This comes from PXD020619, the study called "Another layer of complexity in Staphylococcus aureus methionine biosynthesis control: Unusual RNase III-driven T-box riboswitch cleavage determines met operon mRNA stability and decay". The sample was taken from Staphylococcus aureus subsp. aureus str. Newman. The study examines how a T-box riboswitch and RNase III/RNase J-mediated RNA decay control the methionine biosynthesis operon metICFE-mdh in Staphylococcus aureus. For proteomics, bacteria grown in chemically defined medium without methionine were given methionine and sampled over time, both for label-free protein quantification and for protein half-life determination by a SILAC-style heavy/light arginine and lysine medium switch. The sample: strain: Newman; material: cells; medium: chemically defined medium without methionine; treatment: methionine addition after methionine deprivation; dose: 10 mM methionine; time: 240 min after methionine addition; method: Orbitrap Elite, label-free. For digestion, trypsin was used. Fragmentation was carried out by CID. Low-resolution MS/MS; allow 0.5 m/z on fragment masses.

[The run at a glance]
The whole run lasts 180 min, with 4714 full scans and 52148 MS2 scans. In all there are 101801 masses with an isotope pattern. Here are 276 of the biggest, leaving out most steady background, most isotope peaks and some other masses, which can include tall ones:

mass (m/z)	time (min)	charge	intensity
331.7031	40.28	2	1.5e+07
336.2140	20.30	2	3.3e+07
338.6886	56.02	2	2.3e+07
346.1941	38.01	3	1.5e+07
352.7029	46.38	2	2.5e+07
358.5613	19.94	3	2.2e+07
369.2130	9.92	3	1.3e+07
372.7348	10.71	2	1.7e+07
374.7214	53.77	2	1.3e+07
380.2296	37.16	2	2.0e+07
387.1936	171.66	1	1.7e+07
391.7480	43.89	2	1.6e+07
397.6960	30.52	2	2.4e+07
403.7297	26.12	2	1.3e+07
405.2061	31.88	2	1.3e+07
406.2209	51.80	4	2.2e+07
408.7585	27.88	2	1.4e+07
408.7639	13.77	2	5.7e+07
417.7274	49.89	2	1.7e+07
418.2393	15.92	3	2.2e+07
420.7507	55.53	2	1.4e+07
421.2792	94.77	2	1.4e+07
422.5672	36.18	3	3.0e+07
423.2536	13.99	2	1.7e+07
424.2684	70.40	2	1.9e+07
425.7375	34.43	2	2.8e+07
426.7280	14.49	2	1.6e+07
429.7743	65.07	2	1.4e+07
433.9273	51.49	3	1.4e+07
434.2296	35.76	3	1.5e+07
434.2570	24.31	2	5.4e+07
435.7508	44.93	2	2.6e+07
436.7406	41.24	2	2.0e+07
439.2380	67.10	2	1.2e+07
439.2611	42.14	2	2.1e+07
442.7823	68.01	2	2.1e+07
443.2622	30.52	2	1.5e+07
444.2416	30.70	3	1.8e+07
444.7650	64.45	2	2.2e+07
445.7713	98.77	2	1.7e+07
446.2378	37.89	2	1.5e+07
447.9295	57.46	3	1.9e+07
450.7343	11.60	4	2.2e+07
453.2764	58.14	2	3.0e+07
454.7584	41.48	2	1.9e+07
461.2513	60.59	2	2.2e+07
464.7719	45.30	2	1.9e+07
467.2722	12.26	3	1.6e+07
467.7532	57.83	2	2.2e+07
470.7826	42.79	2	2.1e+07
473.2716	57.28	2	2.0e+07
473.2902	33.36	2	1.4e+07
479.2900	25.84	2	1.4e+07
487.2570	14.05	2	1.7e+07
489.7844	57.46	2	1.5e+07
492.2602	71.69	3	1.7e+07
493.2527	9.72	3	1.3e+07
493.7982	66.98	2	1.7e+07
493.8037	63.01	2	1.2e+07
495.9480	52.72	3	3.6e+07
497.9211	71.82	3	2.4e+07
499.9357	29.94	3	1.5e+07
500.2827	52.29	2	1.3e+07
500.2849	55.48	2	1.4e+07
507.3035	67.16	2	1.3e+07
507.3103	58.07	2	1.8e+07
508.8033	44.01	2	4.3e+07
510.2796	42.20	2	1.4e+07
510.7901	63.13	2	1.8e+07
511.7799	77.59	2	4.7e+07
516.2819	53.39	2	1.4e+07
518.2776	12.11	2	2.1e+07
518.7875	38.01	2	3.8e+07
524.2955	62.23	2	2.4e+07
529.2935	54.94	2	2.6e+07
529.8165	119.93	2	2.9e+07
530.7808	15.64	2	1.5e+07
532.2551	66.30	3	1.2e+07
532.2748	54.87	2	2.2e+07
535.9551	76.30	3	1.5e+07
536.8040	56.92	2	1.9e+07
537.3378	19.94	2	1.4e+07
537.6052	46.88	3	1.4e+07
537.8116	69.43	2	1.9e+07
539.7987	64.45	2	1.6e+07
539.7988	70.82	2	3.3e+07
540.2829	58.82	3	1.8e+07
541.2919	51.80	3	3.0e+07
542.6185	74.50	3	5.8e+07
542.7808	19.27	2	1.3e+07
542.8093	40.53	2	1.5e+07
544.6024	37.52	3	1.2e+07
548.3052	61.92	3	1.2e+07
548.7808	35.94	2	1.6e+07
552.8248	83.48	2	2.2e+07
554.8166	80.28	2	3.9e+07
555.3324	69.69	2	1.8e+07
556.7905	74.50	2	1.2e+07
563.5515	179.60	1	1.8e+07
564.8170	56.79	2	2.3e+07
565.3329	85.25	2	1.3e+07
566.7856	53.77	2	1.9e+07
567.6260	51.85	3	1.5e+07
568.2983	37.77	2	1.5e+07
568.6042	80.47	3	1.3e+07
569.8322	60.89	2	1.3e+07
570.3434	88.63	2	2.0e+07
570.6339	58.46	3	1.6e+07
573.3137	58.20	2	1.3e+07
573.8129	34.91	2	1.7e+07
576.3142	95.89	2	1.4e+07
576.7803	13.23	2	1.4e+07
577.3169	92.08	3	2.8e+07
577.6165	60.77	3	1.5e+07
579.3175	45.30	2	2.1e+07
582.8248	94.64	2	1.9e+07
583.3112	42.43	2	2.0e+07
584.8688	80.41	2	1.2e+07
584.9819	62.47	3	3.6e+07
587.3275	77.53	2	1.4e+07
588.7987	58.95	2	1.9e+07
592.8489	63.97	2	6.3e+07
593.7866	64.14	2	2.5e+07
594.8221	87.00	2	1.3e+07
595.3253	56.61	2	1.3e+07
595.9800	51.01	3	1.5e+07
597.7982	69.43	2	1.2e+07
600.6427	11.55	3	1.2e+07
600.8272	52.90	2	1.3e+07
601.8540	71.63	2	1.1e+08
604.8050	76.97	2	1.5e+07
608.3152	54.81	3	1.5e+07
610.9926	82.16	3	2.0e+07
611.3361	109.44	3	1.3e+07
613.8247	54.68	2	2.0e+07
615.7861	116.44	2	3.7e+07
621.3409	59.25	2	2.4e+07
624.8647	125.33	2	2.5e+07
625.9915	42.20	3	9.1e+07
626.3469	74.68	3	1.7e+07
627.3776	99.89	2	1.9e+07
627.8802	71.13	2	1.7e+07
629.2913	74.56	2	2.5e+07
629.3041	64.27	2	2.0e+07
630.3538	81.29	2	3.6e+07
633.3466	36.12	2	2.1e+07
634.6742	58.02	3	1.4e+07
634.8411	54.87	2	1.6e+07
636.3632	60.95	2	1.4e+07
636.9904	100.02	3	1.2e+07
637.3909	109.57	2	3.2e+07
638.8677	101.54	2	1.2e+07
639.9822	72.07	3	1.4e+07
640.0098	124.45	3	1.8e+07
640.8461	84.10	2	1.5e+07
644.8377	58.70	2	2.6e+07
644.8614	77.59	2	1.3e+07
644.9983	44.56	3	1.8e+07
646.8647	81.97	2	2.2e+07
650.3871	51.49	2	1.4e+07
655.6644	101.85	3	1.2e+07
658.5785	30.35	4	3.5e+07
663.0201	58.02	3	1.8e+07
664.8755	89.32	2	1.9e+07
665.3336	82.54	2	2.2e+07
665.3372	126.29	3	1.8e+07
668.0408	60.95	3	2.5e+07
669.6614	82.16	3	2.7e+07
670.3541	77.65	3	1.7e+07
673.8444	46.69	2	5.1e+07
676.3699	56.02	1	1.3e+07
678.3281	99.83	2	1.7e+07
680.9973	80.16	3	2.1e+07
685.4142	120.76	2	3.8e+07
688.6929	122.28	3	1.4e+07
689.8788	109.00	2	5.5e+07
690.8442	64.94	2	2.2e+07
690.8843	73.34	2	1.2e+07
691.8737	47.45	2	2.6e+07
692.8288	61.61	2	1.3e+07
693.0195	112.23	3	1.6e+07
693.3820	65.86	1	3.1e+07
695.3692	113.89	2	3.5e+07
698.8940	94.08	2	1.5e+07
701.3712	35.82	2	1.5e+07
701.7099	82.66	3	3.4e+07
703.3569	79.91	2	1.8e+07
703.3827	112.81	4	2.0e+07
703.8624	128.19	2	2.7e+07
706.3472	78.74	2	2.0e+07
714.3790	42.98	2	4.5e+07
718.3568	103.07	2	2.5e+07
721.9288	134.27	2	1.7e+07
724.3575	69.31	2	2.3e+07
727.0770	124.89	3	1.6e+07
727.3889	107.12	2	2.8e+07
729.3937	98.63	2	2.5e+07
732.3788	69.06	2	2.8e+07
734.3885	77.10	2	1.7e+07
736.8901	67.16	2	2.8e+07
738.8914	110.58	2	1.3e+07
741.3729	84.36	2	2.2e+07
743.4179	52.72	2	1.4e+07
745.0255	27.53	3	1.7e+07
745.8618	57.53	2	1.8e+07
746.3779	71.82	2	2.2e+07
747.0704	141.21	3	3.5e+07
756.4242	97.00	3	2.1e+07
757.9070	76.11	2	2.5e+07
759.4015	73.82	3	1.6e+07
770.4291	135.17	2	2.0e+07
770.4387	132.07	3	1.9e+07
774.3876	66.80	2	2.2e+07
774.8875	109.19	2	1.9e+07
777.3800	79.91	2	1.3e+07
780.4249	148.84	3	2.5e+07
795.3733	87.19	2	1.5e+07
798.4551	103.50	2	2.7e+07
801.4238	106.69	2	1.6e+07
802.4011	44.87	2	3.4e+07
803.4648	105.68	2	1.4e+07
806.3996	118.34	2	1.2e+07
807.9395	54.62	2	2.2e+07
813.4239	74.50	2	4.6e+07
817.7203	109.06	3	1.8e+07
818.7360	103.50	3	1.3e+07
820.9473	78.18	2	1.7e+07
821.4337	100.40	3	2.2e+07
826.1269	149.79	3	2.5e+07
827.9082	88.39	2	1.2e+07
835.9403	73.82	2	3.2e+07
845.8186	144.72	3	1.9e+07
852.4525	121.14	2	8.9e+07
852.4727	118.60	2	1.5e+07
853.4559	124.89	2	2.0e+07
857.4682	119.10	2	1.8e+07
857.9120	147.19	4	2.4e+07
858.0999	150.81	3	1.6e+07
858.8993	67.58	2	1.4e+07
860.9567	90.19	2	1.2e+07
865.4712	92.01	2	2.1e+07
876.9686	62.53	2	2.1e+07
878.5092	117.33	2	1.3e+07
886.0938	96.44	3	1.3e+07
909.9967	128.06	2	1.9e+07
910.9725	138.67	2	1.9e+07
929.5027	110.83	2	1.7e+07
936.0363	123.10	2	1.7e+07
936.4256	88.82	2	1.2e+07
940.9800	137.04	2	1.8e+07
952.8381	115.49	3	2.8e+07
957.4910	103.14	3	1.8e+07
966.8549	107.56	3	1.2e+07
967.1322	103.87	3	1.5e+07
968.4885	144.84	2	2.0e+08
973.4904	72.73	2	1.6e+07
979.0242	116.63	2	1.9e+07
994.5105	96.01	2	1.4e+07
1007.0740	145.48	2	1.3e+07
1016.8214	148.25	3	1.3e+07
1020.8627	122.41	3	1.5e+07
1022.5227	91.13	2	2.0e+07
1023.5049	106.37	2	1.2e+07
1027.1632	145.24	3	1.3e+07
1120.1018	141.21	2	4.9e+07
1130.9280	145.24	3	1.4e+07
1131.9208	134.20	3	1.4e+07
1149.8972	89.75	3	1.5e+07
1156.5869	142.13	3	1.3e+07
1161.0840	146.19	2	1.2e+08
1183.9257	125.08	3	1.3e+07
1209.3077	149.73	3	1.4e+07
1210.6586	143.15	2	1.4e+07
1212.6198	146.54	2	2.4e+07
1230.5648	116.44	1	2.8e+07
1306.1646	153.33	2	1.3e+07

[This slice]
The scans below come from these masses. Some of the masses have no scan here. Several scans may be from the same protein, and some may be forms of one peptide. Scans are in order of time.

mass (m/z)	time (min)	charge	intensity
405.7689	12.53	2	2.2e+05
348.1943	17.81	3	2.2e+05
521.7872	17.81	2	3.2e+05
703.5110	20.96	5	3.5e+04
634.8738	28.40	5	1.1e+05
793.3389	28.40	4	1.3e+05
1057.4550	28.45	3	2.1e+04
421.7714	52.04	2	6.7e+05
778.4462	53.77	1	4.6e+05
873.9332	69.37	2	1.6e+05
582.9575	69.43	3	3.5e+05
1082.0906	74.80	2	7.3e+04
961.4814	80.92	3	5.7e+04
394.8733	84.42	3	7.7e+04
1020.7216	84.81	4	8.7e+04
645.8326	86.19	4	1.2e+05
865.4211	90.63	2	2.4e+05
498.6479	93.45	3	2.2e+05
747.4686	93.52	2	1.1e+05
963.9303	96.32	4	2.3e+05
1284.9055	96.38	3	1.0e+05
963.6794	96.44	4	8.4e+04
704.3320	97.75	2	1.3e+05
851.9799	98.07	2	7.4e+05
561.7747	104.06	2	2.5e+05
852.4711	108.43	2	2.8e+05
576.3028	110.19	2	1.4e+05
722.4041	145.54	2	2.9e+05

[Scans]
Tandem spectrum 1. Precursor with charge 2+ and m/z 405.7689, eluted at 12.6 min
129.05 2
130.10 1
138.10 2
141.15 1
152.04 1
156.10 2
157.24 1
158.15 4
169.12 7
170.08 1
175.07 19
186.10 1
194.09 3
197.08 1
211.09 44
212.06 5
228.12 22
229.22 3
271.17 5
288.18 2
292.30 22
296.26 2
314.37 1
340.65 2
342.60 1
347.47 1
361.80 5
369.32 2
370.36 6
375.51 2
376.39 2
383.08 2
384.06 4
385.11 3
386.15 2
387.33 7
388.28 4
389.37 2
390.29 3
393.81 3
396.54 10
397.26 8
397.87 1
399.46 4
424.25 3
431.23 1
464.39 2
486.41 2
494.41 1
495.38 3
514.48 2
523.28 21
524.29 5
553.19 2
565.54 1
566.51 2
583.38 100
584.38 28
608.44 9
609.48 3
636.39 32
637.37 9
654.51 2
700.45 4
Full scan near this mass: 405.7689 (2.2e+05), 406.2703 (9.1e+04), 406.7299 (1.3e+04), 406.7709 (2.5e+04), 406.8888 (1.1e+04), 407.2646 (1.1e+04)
Ions assigned: y1 +R = 175.07, y3 +VI = 387.33, y5 +PV = 583.38, y5++ = 292.30, b2 +AR = 228.12, b4 +PV = 424.25, b5 +V = 523.28, b6 +I = 636.39, y1-NH3 = 158.15, y2-NH3 = 271.17, b2-NH3 = 211.09, a6 = 608.44, prec-H2O++ = 396.54, b5 isotope = 524.29, y5 isotope = 584.38, b6 isotope = 637.37
Peptide: ARPVVIR
Conf.: 0.99

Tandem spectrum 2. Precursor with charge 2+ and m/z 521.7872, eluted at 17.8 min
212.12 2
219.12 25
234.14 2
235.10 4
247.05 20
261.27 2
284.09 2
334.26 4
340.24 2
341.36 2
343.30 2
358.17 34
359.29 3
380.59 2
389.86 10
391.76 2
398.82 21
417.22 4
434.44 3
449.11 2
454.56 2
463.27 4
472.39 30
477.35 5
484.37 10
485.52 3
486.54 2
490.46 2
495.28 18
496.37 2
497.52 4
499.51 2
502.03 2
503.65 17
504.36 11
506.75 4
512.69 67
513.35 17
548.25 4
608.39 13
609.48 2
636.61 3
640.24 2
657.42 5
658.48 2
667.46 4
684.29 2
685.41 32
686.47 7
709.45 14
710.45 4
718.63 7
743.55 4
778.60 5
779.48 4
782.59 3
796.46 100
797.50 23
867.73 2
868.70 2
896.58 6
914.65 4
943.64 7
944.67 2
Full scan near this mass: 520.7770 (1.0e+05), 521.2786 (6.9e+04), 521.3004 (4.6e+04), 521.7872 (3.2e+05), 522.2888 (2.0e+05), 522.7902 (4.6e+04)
Ions assigned: y2 +NK = 261.27, y3 +P = 358.17, y4 +H = 495.28, y5 +L = 608.39, y6 +T = 709.45, y7 +S = 796.46, y7++ = 398.82, y8 +F = 943.64, y8++ = 472.39, b2 +VF = 247.05, b3 +S = 334.26, b5 +TL = 548.25, b6 +H = 685.41, b7 +P = 782.59, b8 +N = 896.58, y3-H2O = 340.24, y7-H2O++ = 389.86, b4-H2O = 417.22, b6-H2O = 667.46, a2 = 219.12, a6 = 657.42, prec-H2O++ = 512.69, y3 isotope = 359.29, y4 isotope = 496.37, y5 isotope = 609.48, b6 isotope = 686.47, y6 isotope = 710.45, y7 isotope = 797.50, y8 isotope = 944.67
Peptide: VFSTLHPNK
Conf.: 0.99

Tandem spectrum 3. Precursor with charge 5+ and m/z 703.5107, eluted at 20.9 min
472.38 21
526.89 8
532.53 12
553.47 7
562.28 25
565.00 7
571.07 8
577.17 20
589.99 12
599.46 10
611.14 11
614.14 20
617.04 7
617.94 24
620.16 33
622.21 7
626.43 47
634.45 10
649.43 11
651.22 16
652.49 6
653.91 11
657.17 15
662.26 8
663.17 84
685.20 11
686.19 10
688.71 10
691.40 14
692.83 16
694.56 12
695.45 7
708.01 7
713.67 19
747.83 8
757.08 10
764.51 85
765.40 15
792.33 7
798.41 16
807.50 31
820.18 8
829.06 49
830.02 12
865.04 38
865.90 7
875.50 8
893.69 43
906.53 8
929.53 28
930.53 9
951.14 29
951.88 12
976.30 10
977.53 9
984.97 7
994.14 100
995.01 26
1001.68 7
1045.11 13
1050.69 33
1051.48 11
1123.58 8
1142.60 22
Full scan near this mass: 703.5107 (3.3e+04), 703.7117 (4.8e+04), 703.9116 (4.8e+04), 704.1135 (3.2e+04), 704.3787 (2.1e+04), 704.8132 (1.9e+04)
Ions assigned: y6 = 792.33, y9++ +SED = 562.28, y10++ +Q = 626.43, y11++ +Y = 708.01, y12++ +I = 764.51, y13++ +E = 829.06, y14++ +E = 893.69, y15++ +D = 951.14, y15+++ = 634.45, y16++ +T = 1001.68, y17++ +S = 1045.11, b4 = 472.38, b10++ = 599.46, b12++ +VE = 713.67, b13++ +S = 757.08, b14++ +T = 807.50, b15++ +D = 865.04, b15+++ = 577.17, b16++ +E = 929.53, b16+++ = 620.16, b17++ +E = 994.14, b17+++ = 663.17, b18++ +I = 1050.69, b17-H2O++ = 984.97
Peptide: TNKKDTHENEVESTDEEIYQSEDNHQEHK
Conf.: 0.99

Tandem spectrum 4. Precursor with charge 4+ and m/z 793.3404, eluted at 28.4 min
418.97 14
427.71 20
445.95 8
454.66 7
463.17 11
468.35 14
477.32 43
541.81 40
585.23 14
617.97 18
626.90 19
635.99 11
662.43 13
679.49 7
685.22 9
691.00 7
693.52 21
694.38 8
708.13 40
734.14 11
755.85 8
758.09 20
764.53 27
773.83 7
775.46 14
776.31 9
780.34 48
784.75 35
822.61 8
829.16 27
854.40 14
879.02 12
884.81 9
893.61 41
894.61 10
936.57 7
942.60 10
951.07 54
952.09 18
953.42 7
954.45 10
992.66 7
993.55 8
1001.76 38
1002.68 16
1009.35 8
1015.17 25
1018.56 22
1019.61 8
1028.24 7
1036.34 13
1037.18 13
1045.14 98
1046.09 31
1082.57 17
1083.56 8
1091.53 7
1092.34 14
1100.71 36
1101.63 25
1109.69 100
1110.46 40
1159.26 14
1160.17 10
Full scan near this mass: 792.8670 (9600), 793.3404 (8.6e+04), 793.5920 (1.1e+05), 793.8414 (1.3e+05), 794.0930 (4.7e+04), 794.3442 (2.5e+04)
Against scan 3, the neutral mass is about 343.18 Da lighter. The peaks in common include that scan's y12++, y13++, y14++, y15++, y16++ and y17++. Shifted by that mass, divided by the ion's charge: that scan's b10++ to 427.71 (b7++ here), b12++ to 541.81 (b9++ here), b13++ to 585.23 (b10++ here), b14++ to 635.99 (b11++ here), b15++ to 693.52 (b12++ here).
Ions assigned: y8 = 1036.34, y12++ = 764.53, y13++ +E = 829.16, y14++ +E = 893.61, y15++ +D = 951.07, y16++ +T = 1001.76, y17++ +S = 1045.14, y18++ +E = 1109.69, y19++ +V = 1159.26, b7 = 854.40, b7++ = 427.71, b8 +V = 953.42, b8++ = 477.32, b9 +E = 1082.57, b9++ = 541.81, b10++ +S = 585.23, b11++ +T = 635.99, b12++ +D = 693.52, b13++ +E = 758.09, b14++ +E = 822.61, b15++ +I = 879.02, y16-H2O++ = 992.66, b9 isotope = 1083.56
Peptide: KDTHENEVESTDEEIYQSEDNHQEHK
Conf.: 0.99

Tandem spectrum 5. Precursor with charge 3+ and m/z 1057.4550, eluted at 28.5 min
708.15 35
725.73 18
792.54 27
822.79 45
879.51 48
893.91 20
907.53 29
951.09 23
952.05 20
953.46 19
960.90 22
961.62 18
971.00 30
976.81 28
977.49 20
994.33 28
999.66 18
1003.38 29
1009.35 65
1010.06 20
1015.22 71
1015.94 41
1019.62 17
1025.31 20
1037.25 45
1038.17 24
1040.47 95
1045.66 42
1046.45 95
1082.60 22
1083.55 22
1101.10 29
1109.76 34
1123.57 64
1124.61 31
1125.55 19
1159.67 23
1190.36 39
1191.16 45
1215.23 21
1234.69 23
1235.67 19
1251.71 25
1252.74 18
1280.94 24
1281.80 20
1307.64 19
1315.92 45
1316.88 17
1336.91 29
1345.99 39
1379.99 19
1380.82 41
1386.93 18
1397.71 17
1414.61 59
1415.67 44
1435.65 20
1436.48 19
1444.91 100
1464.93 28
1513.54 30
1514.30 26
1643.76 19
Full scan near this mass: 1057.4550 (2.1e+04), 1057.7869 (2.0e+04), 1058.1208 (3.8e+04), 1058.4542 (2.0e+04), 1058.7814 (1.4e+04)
The same neutral mass as scan 4, at another charge and at about the same time. Shared peaks include scan 4's b8, b9, b14++, y15++ and y18++.
Ions assigned: y6 = 792.54, y7 +D = 907.53, y9 +SE = 1123.57, y10 +Q = 1251.71, y11 +Y = 1414.61, y11++ = 708.15, y15++ = 951.09, y18++ +EST = 1109.76, y21++ +NEV = 1280.94, y24+++ +THE = 976.81, y25+++ +D = 1015.22, b8 = 953.46, b9 +E = 1082.60, b14 = 1643.76, b14++ = 822.79, b16++ +IY = 960.90, b20++ = 1190.36, b22++ +NH = 1315.92, b23++ +Q = 1379.99, y11-NH3 = 1397.71, y9 isotope = 1124.61, y10 isotope = 1252.74, y11 isotope = 1415.67
Peptide: KDTHENEVESTDEEIYQSEDNHQEHK
Conf.: 0.99

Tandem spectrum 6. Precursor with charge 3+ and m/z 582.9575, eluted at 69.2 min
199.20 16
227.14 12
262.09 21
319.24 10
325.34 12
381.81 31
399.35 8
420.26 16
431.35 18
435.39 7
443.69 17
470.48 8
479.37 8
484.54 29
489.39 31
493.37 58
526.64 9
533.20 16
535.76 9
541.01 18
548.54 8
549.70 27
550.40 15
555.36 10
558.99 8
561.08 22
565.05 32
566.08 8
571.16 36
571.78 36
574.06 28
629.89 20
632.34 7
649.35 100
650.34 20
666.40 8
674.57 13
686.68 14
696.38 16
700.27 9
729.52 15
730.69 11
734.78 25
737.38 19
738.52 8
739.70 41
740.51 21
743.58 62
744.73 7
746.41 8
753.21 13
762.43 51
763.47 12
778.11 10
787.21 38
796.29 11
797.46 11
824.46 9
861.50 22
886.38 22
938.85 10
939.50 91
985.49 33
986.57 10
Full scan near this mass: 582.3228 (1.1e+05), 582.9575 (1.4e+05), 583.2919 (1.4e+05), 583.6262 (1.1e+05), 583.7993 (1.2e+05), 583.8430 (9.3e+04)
Ions assigned: y2 +SR = 262.09, y4 +NL = 489.39, y5 +C[+57.0215] = 649.35, y5++ = 325.34, y6 +L = 762.43, y6++ = 381.81, y7 +V = 861.50, y7++ = 431.35, b7 = 886.38, b7++ = 443.69, b8 +V = 985.49, b8++ = 493.37, b10++ +LC[+57.0215] = 629.89, b12++ +NL = 743.58, b13++ +S = 787.21, y5-NH3 = 632.34, b13-H2O++ = 778.11, y5 isotope = 650.34, y6 isotope = 763.47, b8 isotope = 986.57
Peptide: QHTINYEVLC[+57.0215]NLSR
Conf.: 0.99

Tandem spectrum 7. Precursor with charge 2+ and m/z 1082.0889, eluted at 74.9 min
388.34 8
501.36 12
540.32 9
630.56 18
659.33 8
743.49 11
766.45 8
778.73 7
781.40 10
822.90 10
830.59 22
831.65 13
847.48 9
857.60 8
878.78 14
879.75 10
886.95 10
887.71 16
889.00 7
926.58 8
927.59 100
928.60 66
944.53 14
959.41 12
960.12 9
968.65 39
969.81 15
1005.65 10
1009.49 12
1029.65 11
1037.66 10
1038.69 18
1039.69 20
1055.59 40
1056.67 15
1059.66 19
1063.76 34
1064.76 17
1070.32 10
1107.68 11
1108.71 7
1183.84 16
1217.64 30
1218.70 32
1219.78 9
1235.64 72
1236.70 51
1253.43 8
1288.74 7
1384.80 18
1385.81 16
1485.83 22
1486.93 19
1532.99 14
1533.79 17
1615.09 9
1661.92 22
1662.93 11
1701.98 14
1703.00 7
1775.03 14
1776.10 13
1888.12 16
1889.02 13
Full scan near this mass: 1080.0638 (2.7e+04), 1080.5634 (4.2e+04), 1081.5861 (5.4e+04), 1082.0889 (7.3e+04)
Ions assigned: y3 +LQK = 388.34, y4 +L = 501.36, y5 +E = 630.56, y6 +I = 743.49, y7 +S = 830.59, y8 +P = 927.59, y9 +Q = 1055.59, y10 +K = 1183.84, y12 +SN = 1384.80, y13 +T = 1485.83, y15 +SE = 1701.98, y16++ +A = 886.95, y17++ +Y = 968.65, b10 = 1107.68, b11 +Q = 1235.64, b14 +PSI = 1532.99, b15 +E = 1661.92, b16 +L = 1775.03, b17 +L = 1888.12, b17++ = 944.53, y9-H2O = 1037.66, y9-NH3 = 1038.69, b6-H2O = 659.33, b8-H2O = 847.48, b11-H2O = 1217.64, b11-NH3 = 1218.70, y7 isotope = 831.65, y8 isotope = 928.60, y9 isotope = 1056.67, b10 isotope = 1108.71, b11-NH3 isotope = 1219.78, b11 isotope = 1236.70, y12 isotope = 1385.81, y13 isotope = 1486.93, b14 isotope = 1533.79, b15 isotope = 1662.93, y15 isotope = 1703.00, b16 isotope = 1776.10, b17 isotope = 1889.02
Peptide: LIYASETSNKQPSIELLQK selected as M+1
Conf.: 0.99

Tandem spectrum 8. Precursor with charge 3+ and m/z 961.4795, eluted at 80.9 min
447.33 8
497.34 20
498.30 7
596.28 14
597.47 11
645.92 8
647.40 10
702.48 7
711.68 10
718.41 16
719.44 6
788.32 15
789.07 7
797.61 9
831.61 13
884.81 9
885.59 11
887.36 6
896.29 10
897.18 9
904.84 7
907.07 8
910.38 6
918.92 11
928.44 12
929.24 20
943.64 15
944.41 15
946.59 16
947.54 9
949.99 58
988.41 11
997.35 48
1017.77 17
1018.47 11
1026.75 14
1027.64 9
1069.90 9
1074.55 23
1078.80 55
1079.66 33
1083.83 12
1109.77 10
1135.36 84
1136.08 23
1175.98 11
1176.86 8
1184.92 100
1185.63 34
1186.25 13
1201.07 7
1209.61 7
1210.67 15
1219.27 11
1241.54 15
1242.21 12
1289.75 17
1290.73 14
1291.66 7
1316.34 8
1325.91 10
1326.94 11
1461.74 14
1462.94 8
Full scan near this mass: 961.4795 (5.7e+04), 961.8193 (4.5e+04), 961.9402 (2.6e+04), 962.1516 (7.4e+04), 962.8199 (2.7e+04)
Ions assigned: y5 = 447.33, y7 +SL = 647.40, y8 +A = 718.41, y9 +I = 831.61, y10 +D = 946.59, y11 +Q = 1074.55, y13 +SQ = 1289.75, y15 +GD = 1461.74, y19++ = 928.44, y20++ +H = 997.35, y21++ +Y = 1078.80, y22++ +I = 1135.36, y23++ +V = 1184.92, y24++ +I = 1241.54, y26++ +GN = 1326.94, b13++ = 711.68, b15++ +GD = 797.61, b17++ +SQ = 904.84, b19++ +QD = 1026.75, y12-NH3 = 1185.63, b5-H2O = 497.34, b6-H2O = 596.28, b21-H2O++ = 1109.77, b23-H2O++ = 1209.61, b26-H2O++ = 1316.34, y16++ or b15-H2O++ = 788.32, y18++ or y26+++ = 884.81, y8 isotope = 719.44, y10 isotope = 947.54, y13 isotope = 1290.73, y15 isotope = 1462.94
Peptide: ETGNIVIYHSGHLGDSQQDIASLGGVSK
Conf.: 0.99

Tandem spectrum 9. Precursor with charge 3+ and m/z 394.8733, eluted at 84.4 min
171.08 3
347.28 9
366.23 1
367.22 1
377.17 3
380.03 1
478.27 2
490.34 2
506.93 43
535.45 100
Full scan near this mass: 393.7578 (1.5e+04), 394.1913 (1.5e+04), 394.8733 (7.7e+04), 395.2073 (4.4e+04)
Ions assigned: y4++ = 347.28, y7++ +GFD = 506.93, y8++ +G = 535.45, b2 +LG = 171.08
Peptide: LGGFDWFK[+57.0215]R
Conf.: 0.35
Close rivals: LGGFD[+57.0215]WFKR - 0.10; something unlisted - 0.55
Same sequence; the site is what is uncertain.

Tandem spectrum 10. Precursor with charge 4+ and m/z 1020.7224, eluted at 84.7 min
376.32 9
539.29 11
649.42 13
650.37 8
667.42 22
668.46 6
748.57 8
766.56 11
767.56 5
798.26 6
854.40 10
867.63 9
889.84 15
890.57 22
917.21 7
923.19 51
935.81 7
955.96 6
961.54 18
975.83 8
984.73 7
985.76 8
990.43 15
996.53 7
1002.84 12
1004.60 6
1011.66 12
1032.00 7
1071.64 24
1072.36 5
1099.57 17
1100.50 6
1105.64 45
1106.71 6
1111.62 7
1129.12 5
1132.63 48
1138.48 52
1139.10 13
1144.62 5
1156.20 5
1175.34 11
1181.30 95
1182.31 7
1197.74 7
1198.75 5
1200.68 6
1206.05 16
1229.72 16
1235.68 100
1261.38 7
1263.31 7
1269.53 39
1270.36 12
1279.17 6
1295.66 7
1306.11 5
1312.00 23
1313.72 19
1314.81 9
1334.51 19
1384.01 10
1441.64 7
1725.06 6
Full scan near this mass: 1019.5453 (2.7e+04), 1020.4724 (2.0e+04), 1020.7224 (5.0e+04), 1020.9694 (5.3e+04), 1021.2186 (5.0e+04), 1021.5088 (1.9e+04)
Ions assigned: y3 +TQK = 376.32, y4 +Y = 539.29, y5 +Q = 667.42, y6 +V = 766.56, y7 +T = 867.63, y8 +E = 996.53, y9 +D = 1111.62, y11 +DS = 1313.72, b18++ = 1032.00, b19++ +F = 1105.64, b20++ +T = 1156.20, b21++ +V = 1206.05, b23++ +EQ = 1334.51, b23+++ = 889.84, b24++ +V = 1384.01, b24+++ = 923.19, b25+++ +D = 961.54, b26+++ +S = 990.43, b28+++ +DE = 1071.64, b30+++ +TV = 1138.48, b31+++ +Q = 1181.30, b34+++ +YTQ = 1312.00, y5-H2O = 649.42, y11-H2O = 1295.66, y21-H2O++ or b32+++ = 1235.68, y5 isotope = 668.46, y6 isotope = 767.56, y11 isotope = 1314.81
Peptide: VKHQYGHAFYDSASDQDIFTVEQVDSDETVQYTQK selected as M+1
Conf.: 0.60
Close rivals: VKHQ[+0.9840]YGHAFYDSASDQDIFTVEQVDSDETVQYTQK - 0.15; VKHQYGHAFYDSASDQ[+0.9840]DIFTVEQVDSDETVQYTQK - 0.05; something unlisted - 0.20

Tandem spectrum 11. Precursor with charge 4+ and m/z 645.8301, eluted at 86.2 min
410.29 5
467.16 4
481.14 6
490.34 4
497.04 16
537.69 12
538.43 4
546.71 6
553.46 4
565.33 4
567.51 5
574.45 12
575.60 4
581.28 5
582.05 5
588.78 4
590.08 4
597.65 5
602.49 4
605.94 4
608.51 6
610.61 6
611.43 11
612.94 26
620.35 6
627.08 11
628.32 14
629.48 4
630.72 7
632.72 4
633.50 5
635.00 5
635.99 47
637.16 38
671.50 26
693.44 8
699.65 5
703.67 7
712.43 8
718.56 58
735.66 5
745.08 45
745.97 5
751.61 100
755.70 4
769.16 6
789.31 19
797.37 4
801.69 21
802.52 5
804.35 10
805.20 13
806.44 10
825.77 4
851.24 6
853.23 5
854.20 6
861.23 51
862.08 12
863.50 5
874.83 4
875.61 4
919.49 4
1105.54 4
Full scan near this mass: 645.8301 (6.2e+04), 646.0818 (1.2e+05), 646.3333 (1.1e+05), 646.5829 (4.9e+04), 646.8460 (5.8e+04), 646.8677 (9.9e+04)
Ions assigned: none made
Peptide: none found

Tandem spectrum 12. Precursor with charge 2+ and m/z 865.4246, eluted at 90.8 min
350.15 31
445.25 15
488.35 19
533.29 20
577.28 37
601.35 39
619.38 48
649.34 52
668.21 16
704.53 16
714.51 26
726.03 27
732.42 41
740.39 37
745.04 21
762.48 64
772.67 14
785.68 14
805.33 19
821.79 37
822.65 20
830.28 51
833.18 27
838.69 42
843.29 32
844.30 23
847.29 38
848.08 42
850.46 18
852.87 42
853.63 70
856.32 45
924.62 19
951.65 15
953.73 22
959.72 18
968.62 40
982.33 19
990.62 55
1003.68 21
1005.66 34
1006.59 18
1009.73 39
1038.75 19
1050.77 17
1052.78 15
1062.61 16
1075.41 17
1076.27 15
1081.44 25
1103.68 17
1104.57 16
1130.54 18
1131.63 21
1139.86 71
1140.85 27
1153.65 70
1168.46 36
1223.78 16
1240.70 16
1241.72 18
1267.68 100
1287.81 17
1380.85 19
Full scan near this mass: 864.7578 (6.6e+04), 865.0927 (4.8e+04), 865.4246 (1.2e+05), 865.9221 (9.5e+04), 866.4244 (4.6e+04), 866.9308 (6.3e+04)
Relative to scan 6, the neutral mass is about 17.02 Da lighter. Shared peaks include that scan's y5 and y6. Moved by the same mass: scan 6's b8 to 968.62.
Ions assigned: y5 = 649.34, y6 +L = 762.48, y8 +EV = 990.62, y9 +Y = 1153.65, y10 +N = 1267.68, y11 +I = 1380.85, b3 +[-17.0265]-QHT = 350.15, b5 +IN = 577.28, b6 +Y = 740.39, b8 +EV = 968.62, b10 +LC[+57.0215] = 1241.72, b4-H2O = 445.25, prec-H2O++ = 856.32
Peptide: [-17.0265]-QHTINYEVLC[+57.0215]NLSR
Conf.: 0.99

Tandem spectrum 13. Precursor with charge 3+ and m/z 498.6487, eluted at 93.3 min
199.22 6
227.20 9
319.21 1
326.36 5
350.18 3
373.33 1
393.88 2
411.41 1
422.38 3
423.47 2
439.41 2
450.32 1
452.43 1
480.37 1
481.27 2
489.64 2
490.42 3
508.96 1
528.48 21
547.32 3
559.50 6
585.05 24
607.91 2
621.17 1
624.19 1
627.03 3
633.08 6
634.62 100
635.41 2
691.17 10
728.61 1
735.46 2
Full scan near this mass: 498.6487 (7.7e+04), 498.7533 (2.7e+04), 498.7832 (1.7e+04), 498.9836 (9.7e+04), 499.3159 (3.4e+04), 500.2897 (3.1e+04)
Ions assigned: y4 = 490.42, y10++ = 528.48, y11++ +L = 585.05, y12++ +V = 634.62, y13++ +L = 691.17, b2 +IL = 227.20, b3 +V = 326.36, a2 = 199.22
Peptide: ILVLGVLPAKDIDK
Conf.: 0.99

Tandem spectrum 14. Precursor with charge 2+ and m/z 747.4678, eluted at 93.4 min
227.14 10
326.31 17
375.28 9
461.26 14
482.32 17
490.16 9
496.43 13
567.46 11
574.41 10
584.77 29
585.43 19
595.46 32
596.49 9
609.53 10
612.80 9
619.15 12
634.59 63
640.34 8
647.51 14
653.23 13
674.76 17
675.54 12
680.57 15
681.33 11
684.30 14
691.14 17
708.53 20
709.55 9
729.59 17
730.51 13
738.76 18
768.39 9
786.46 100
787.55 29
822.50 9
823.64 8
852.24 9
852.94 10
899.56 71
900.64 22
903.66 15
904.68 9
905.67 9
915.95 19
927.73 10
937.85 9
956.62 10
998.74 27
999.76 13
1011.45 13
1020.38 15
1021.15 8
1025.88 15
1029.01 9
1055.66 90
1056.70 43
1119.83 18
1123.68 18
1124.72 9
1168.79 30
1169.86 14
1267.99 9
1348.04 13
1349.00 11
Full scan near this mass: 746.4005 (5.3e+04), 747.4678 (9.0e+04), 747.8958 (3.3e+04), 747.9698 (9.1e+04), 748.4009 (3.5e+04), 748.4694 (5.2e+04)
Same neutral mass as scan 13, in a different charge state and at about the same time. Shared peaks include scan 13's b2, b3, y4, y12++ and y13++.
Ions assigned: y3 +IDK = 375.28, y4 +D = 490.16, y7 +PAK = 786.46, y8 +L = 899.56, y9 +V = 998.74, y10 +G = 1055.66, y11 +L = 1168.79, y12++ +V = 634.59, y13++ +L = 691.14, b2 +IL = 227.14, b3 +V = 326.31, b5 +LG = 496.43, b6 +V = 595.46, b7 +L = 708.53, b11 = 1119.83, a6 = 567.46, a7 = 680.57, prec-H2O++ = 738.76, b6 isotope = 596.49, b7 isotope = 709.55, y8 isotope = 900.64, y9 isotope = 999.76, y10 isotope = 1056.70, y11 isotope = 1169.86
Peptide: ILVLGVLPAKDIDK
Conf.: 0.99

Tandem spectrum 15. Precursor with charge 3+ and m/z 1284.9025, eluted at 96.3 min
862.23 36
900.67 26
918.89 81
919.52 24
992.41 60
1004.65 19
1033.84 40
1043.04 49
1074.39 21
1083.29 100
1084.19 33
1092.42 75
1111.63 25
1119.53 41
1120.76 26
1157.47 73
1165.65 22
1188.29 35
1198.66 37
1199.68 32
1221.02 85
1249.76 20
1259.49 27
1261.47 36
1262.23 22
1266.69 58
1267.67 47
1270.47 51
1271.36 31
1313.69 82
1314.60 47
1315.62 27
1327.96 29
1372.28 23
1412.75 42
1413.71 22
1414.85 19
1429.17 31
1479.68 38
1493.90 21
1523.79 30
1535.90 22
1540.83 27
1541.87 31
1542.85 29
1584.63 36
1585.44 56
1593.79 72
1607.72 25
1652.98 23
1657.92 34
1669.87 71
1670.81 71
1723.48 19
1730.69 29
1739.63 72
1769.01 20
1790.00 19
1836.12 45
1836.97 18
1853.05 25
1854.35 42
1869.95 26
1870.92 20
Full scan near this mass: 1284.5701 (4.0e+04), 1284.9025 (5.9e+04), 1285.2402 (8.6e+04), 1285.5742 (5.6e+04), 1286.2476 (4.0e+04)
Ions assigned: y9 = 1111.63, y10 +S = 1198.66, y11 +D = 1313.69, y12 +V = 1412.75, y13 +Q = 1540.83, y14 +E = 1669.87, y15 +V = 1769.01, y16 +T = 1869.95, b8 = 1004.65, b9 +D = 1119.53, b13 = 1479.68, b16++ +Q[+0.9840]DI = 918.89, b17++ +F = 992.41, b18++ +T = 1043.04, b19++ +V = 1092.42, b20++ +E = 1157.47, b21++ +Q = 1221.02, b22++ +V = 1270.47, b23++ +D = 1327.96, b25++ +SD = 1429.17, b26++ +E = 1493.90, b28++ +TV = 1593.79, b29++ +Q = 1657.92, b30++ +Y = 1739.63, b31++ +T = 1790.00, y10 isotope = 1199.68, y11 isotope = 1314.60, y12 isotope = 1413.71, y13 isotope = 1541.87, y14 isotope = 1670.81, y16 isotope = 1870.92
Peptide: HQYGHAFYDSASDQ[+0.9840]DIFTVEQVDSDETVQYTQK
Conf.: 0.60
Close rivals: HQ[+0.9840]YGHAFYDSASDQDIFTVEQVDSDETVQYTQK - 0.30
Same sequence; the site is what is uncertain.

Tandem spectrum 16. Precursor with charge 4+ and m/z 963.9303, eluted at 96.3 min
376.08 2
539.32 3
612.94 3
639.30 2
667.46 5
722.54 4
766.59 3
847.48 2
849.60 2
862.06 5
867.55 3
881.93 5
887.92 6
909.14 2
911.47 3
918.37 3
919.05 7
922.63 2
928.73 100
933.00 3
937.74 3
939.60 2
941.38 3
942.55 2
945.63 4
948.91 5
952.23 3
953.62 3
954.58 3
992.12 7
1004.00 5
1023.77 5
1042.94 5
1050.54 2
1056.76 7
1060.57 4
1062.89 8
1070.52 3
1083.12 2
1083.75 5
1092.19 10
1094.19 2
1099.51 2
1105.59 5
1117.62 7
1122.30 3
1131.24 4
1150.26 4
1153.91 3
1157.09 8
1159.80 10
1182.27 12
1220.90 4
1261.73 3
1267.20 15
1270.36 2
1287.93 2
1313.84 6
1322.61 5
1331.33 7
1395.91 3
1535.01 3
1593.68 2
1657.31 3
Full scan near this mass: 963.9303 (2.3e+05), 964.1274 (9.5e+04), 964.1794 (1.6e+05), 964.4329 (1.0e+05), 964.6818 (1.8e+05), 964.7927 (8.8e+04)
Ions assigned: y4 = 539.32, y5 +Q = 667.46, y6 +V = 766.59, y7 +T = 867.55, y11 = 1313.84, b17++ = 992.12, b19++ +TV = 1092.19, b22++ +EQV = 1270.36, b29++ = 1657.31, b30+++ +Y = 1159.80, y7-H2O = 849.60
Peptide: HQYGHAFYDSASDQDIFTVEQVDSDETVQYTQK selected as M+1
Conf.: 0.70
Close rivals: HQYGHAFYDSASDQ[+0.9840]DIFTVEQVDSDETVQYTQK - 0.10; something unlisted - 0.20

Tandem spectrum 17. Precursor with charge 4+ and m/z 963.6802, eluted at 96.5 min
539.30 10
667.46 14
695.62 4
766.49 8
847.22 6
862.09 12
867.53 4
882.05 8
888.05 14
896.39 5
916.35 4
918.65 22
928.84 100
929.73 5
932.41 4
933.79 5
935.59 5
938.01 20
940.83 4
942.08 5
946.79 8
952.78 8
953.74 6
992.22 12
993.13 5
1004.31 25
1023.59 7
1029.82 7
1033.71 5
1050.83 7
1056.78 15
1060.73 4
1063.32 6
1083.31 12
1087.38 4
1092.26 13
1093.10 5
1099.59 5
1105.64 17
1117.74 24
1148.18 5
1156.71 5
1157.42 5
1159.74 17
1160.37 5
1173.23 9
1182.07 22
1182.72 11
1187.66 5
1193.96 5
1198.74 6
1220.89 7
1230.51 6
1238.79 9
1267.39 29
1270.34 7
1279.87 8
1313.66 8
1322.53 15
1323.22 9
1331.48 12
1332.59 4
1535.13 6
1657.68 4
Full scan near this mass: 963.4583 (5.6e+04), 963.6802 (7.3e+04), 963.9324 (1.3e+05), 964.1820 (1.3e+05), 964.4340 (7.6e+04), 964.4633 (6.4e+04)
Ions assigned: y4 = 539.30, y5 +Q = 667.46, y6 +V = 766.49, y7 +T = 867.53, y10 +SDE = 1198.74, y11 +D = 1313.66, y16++ = 935.59, b8 = 1004.31, b15++ = 862.09, b16++ +I = 918.65, b17++ +F = 992.22, b19++ +TV = 1092.26, b20++ +E = 1156.71, b22++ +QV = 1270.34, b25+++ +DSD = 952.78, b30+++ = 1159.74, b19-H2O++ = 1083.31, y18-H2O++ or b28-H2O+++ = 1056.78
Peptide: HQYGHAFYDSASDQDIFTVEQVDSDETVQYTQK
Conf.: 0.99

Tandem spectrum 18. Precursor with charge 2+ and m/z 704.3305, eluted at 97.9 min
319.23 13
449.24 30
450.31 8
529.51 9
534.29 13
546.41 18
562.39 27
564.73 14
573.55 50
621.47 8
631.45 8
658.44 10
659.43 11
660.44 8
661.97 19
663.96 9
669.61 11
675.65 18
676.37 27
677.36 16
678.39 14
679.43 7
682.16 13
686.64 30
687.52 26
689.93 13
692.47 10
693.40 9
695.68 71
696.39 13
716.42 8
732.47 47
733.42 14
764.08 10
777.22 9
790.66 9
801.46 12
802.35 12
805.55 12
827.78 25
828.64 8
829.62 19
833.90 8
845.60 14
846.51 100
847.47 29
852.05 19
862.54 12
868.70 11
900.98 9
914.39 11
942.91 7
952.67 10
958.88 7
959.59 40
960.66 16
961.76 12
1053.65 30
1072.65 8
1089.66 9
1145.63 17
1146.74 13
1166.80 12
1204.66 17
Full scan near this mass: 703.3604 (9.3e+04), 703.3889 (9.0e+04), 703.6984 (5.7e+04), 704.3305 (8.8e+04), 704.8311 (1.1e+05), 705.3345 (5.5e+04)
Ions assigned: y3 +DGK = 319.23, y5 +NL = 546.41, y7 +GE = 732.47, y8 +N = 846.51, y9 +L = 959.59, y10 +W = 1145.63, y10++ = 573.55, b3 +FDW = 449.24, b4 +L = 562.39, b5 +N = 676.37, b7 +GE = 862.54, b9 +NL = 1089.66, b10 +D = 1204.66, b5-NH3 = 659.43, b6-NH3 = 716.42, b9-NH3 = 1072.65, a4 = 534.29, b5-H2O or y6-NH3 = 658.44, prec-H2O++ = 695.68, b3 isotope = 450.31, b5 isotope = 677.36, y8 isotope = 847.47, y9 isotope = 960.66, y10 isotope = 1146.74
Peptide: FDWLNGENLDGK
Conf.: 0.99

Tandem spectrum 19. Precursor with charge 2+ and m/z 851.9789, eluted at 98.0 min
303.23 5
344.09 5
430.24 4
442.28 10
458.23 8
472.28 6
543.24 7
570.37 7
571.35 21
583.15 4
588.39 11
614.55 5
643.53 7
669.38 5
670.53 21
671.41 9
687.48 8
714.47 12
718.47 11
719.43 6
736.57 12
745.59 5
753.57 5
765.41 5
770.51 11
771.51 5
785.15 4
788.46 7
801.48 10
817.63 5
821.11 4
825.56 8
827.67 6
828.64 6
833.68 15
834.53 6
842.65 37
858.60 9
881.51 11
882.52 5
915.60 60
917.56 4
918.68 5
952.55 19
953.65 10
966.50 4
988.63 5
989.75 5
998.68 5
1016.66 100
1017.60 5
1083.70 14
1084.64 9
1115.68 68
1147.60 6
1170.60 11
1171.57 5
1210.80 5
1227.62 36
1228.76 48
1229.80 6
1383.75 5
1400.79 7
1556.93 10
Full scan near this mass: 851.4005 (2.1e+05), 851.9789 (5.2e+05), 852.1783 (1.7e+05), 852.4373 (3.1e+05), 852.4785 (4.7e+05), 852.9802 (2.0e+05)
Ions assigned: y3 +GVK = 303.23, y6 +NLL = 643.53, y7 +A = 714.47, y8 +S = 801.48, y9 +G = 858.60, y10 +G = 915.60, y11 +T = 1016.66, y12 +V = 1115.68, y13 +I = 1228.76, y16++ +GGF = 745.59, b6 = 588.39, b7 +V = 687.48, b8 +T = 788.46, b15 = 1400.79, b17 +GV = 1556.93, y11-H2O = 998.68, y13-H2O = 1210.80, y16-H2O++ = 736.57, b5-NH3 = 458.23, b6-H2O = 570.37, b6-NH3 = 571.35, b7-H2O = 669.38, b7-NH3 = 670.53, b8-H2O = 770.51, b15-NH3 = 1383.75, prec-H2O++ = 842.65, b7-NH3 isotope = 671.41, y11 isotope = 1017.60, y13 isotope = 1229.80
Peptide: VNGGFIVTGGSANLLGVK
Conf.: 0.99

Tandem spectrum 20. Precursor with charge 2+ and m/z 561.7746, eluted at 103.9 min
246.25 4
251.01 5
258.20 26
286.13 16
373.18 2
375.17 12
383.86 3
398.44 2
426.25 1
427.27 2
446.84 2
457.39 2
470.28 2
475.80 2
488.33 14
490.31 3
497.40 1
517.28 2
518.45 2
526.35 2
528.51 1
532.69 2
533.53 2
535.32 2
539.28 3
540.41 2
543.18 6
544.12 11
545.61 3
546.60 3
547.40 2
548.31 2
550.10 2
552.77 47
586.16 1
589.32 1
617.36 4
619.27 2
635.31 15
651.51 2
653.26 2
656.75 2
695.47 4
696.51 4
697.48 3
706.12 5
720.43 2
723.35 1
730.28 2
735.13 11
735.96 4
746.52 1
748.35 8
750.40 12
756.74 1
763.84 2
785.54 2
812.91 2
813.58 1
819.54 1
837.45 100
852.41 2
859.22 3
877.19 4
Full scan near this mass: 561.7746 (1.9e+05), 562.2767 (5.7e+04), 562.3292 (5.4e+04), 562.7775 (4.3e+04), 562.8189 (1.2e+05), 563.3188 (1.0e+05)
Ions assigned: y2 +AR = 246.25, y3 +E = 375.17, y4 +I = 488.33, y6 +DF = 750.40, y7 +S = 837.45, y8++ +L = 475.80, b2 +[+57.0215]-DL = 286.13, b6 = 748.35, a2 = 258.20, b5 or y5 = 635.31, prec-H2O++ = 552.77
Peptide: [+57.0215]-DLSDFIEAR
Conf.: 0.70
Close rivals: D[+57.0215]LSDFIEAR - 0.20
Same sequence; the site is what is uncertain.

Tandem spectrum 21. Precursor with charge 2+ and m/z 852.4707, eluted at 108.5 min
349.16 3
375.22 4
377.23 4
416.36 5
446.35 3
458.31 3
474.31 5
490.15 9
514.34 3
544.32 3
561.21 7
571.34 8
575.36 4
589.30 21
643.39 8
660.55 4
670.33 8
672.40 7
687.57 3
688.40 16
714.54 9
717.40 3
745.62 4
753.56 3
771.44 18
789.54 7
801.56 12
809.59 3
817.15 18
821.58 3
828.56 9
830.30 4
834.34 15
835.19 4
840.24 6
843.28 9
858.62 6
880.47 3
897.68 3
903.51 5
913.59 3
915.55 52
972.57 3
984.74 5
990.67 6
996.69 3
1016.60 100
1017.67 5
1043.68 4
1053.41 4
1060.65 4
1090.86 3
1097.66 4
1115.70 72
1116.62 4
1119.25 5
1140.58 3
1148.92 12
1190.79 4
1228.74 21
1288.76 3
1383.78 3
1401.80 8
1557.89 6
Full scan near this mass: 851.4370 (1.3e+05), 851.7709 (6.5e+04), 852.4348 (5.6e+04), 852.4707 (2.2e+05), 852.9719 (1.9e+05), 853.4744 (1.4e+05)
Against scan 19, the neutral mass is about 0.98 Da heavier. The peaks in common include scan 19's y7, y8, y9, y10, y11, y12, y13 and y16++.
Ions assigned: y4 = 416.36, y6 +NL = 643.39, y7 +A = 714.54, y8 +S = 801.56, y9 +G = 858.62, y10 +G = 915.55, y11 +T = 1016.60, y12 +V = 1115.70, y13 +I = 1228.74, y16++ +GGF = 745.62, b6 = 589.30, b7 +V = 688.40, b8 +T = 789.54, b10 +GG = 903.51, b11 +S = 990.67, b14 +ANL = 1288.76, b15 +L = 1401.80, b17 +GV = 1557.89, y12-H2O = 1097.66, b6-H2O = 571.34, b7-H2O = 670.33, b8-H2O = 771.44, b9-H2O = 828.56, b11-H2O = 972.57, b12-H2O = 1043.68, b15-H2O = 1383.78, a7 = 660.55, prec-H2O++ = 843.28, y11 isotope = 1017.67, y12 isotope = 1116.62
Peptide: VN[+0.9840]GGFIVTGGSANLLGVK
Conf.: 0.90

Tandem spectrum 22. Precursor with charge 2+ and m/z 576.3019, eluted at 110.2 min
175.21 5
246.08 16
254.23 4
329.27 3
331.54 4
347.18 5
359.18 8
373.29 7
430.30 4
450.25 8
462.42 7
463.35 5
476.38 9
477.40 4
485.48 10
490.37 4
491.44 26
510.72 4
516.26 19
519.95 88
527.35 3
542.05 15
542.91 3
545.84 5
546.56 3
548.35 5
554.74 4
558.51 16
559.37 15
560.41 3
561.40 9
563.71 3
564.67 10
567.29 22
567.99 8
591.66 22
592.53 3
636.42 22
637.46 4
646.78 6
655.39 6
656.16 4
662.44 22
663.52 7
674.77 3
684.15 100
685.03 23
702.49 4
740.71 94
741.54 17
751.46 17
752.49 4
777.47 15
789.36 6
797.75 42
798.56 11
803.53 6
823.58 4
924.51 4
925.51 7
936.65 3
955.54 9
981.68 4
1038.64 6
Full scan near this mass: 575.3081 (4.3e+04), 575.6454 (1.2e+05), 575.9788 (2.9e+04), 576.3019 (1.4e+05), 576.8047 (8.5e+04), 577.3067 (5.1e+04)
Ions assigned: none made
Peptide: unassigned

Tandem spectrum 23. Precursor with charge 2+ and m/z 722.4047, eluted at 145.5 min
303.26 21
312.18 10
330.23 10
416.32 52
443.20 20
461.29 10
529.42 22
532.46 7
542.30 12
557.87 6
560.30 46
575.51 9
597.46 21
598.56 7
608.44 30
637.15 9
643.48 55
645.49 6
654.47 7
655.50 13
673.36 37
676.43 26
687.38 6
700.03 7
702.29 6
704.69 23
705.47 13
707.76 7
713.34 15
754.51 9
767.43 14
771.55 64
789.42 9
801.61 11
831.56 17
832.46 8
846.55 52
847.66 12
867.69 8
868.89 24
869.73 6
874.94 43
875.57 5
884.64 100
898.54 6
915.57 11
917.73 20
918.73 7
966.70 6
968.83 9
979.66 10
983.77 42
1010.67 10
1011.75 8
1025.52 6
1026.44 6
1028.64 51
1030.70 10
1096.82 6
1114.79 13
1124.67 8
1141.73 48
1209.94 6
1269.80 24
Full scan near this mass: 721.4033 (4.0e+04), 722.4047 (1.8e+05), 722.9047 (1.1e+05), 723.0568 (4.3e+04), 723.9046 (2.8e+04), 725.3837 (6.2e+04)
Ions assigned: y2 +QR = 303.26, y3 +I = 416.32, y4 +L = 529.42, y5 +N = 643.48, y6 +Q = 771.55, y7 +I = 884.64, y8 +V = 983.77, y9 +M = 1114.79, y9++ = 557.87, y10++ +T = 608.44, b3 +DIT = 330.23, b4 +M = 461.29, b5 +V = 560.30, b6 +I = 673.36, b7 +Q = 801.61, b8 +N = 915.57, b9 +L = 1028.64, b10 +I = 1141.73, b11 +Q = 1269.80, y6-NH3 = 754.51, y7-NH3 = 867.69, y8-NH3 = 966.70, y9-H2O = 1096.82, b3-H2O = 312.18, b5-H2O = 542.30, b6-H2O = 655.50, b8-NH3 = 898.54, b9-H2O = 1010.67, b10-NH3 = 1124.67, a5 = 532.46, a6 = 645.49, b4-H2O or y7++ = 443.20, prec-H2O++ = 713.34
Peptide: DITMVIQNLIQR
Conf.: 0.99

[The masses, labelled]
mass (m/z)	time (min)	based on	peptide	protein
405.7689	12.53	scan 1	ARPVVIR	dnaD
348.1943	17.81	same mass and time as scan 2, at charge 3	VFSTLHPNK	alr (or a close relative)
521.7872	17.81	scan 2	VFSTLHPNK	alr (or a close relative)
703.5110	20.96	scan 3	TNKKDTHENEVESTDEEIYQSEDNHQEHK	ftsA
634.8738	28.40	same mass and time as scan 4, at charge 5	KDTHENEVESTDEEIYQSEDNHQEHK	ftsA
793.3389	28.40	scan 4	KDTHENEVESTDEEIYQSEDNHQEHK	ftsA
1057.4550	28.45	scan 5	KDTHENEVESTDEEIYQSEDNHQEHK	ftsA
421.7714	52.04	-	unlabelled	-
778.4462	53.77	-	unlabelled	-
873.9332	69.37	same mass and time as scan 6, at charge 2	QHTINYEVLC[+57.0215]NLSR	alr (or a close relative)
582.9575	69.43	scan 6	QHTINYEVLC[+57.0215]NLSR	alr (or a close relative)
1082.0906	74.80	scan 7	LIYASETSNKQPSIELLQK selected as M+1	dnaD
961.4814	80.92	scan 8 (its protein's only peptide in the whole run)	ETGNIVIYHSGHLGDSQQDIASLGGVSK	Metallo-beta-lactamase superfamily protein (A0A0H3KAL6) (rests on one peptide)
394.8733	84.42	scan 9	LGGFDWFK[+57.0215]R (only a guess)	ftsA, if the peptide is right
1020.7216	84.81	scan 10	VKHQYGHAFYDSASDQDIFTVEQVDSDETVQYTQK selected as M+1 (uncertain)	ftsA, if the peptide is right
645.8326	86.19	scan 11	unlabelled	-
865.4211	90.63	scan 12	[-17.0265]-QHTINYEVLC[+57.0215]NLSR	alr (or a close relative)
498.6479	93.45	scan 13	ILVLGVLPAKDIDK	alr (or a close relative)
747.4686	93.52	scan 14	ILVLGVLPAKDIDK	alr (or a close relative)
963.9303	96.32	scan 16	HQYGHAFYDSASDQDIFTVEQVDSDETVQYTQK selected as M+1 (uncertain)	ftsA, if the peptide is right
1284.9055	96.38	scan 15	HQYGHAFYDSASDQ[+0.9840]DIFTVEQVDSDETVQYTQK (site uncertain)	ftsA
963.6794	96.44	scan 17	HQYGHAFYDSASDQDIFTVEQVDSDETVQYTQK	ftsA
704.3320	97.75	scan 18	FDWLNGENLDGK	dnaD
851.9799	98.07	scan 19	VNGGFIVTGGSANLLGVK	ftsA
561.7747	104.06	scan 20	[+57.0215]-DLSDFIEAR (site uncertain)	ftsA
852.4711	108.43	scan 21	VN[+0.9840]GGFIVTGGSANLLGVK	ftsA
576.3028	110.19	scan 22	unlabelled	-
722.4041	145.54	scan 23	DITMVIQNLIQR	dnaD

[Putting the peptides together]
- Scans 1, 7, 18 and 23: 4 peptides of DNA replication protein DnaD (dnaD, A0A0H3K865). These scans cover residues 8-14, 37-55, 63-74 and 217-228 of its 228 residues.
- Scans 2, 6, 12, 13 and 14: 3 peptides of Alanine racemase (alr, A6QIR5). These scans cover residues 24-32, 82-95 and 349-362 of its 382 residues. Each could also come from a close relative.
- Scans 3, 4, 5, 15, 17, 19, 20 and 21: 5 peptides of Cell division protein FtsA (ftsA, P63764). These scans cover residues 255-296, 316-333 and 415-443 of its 470 residues. Scans 9, 10 and 16 may belong here too.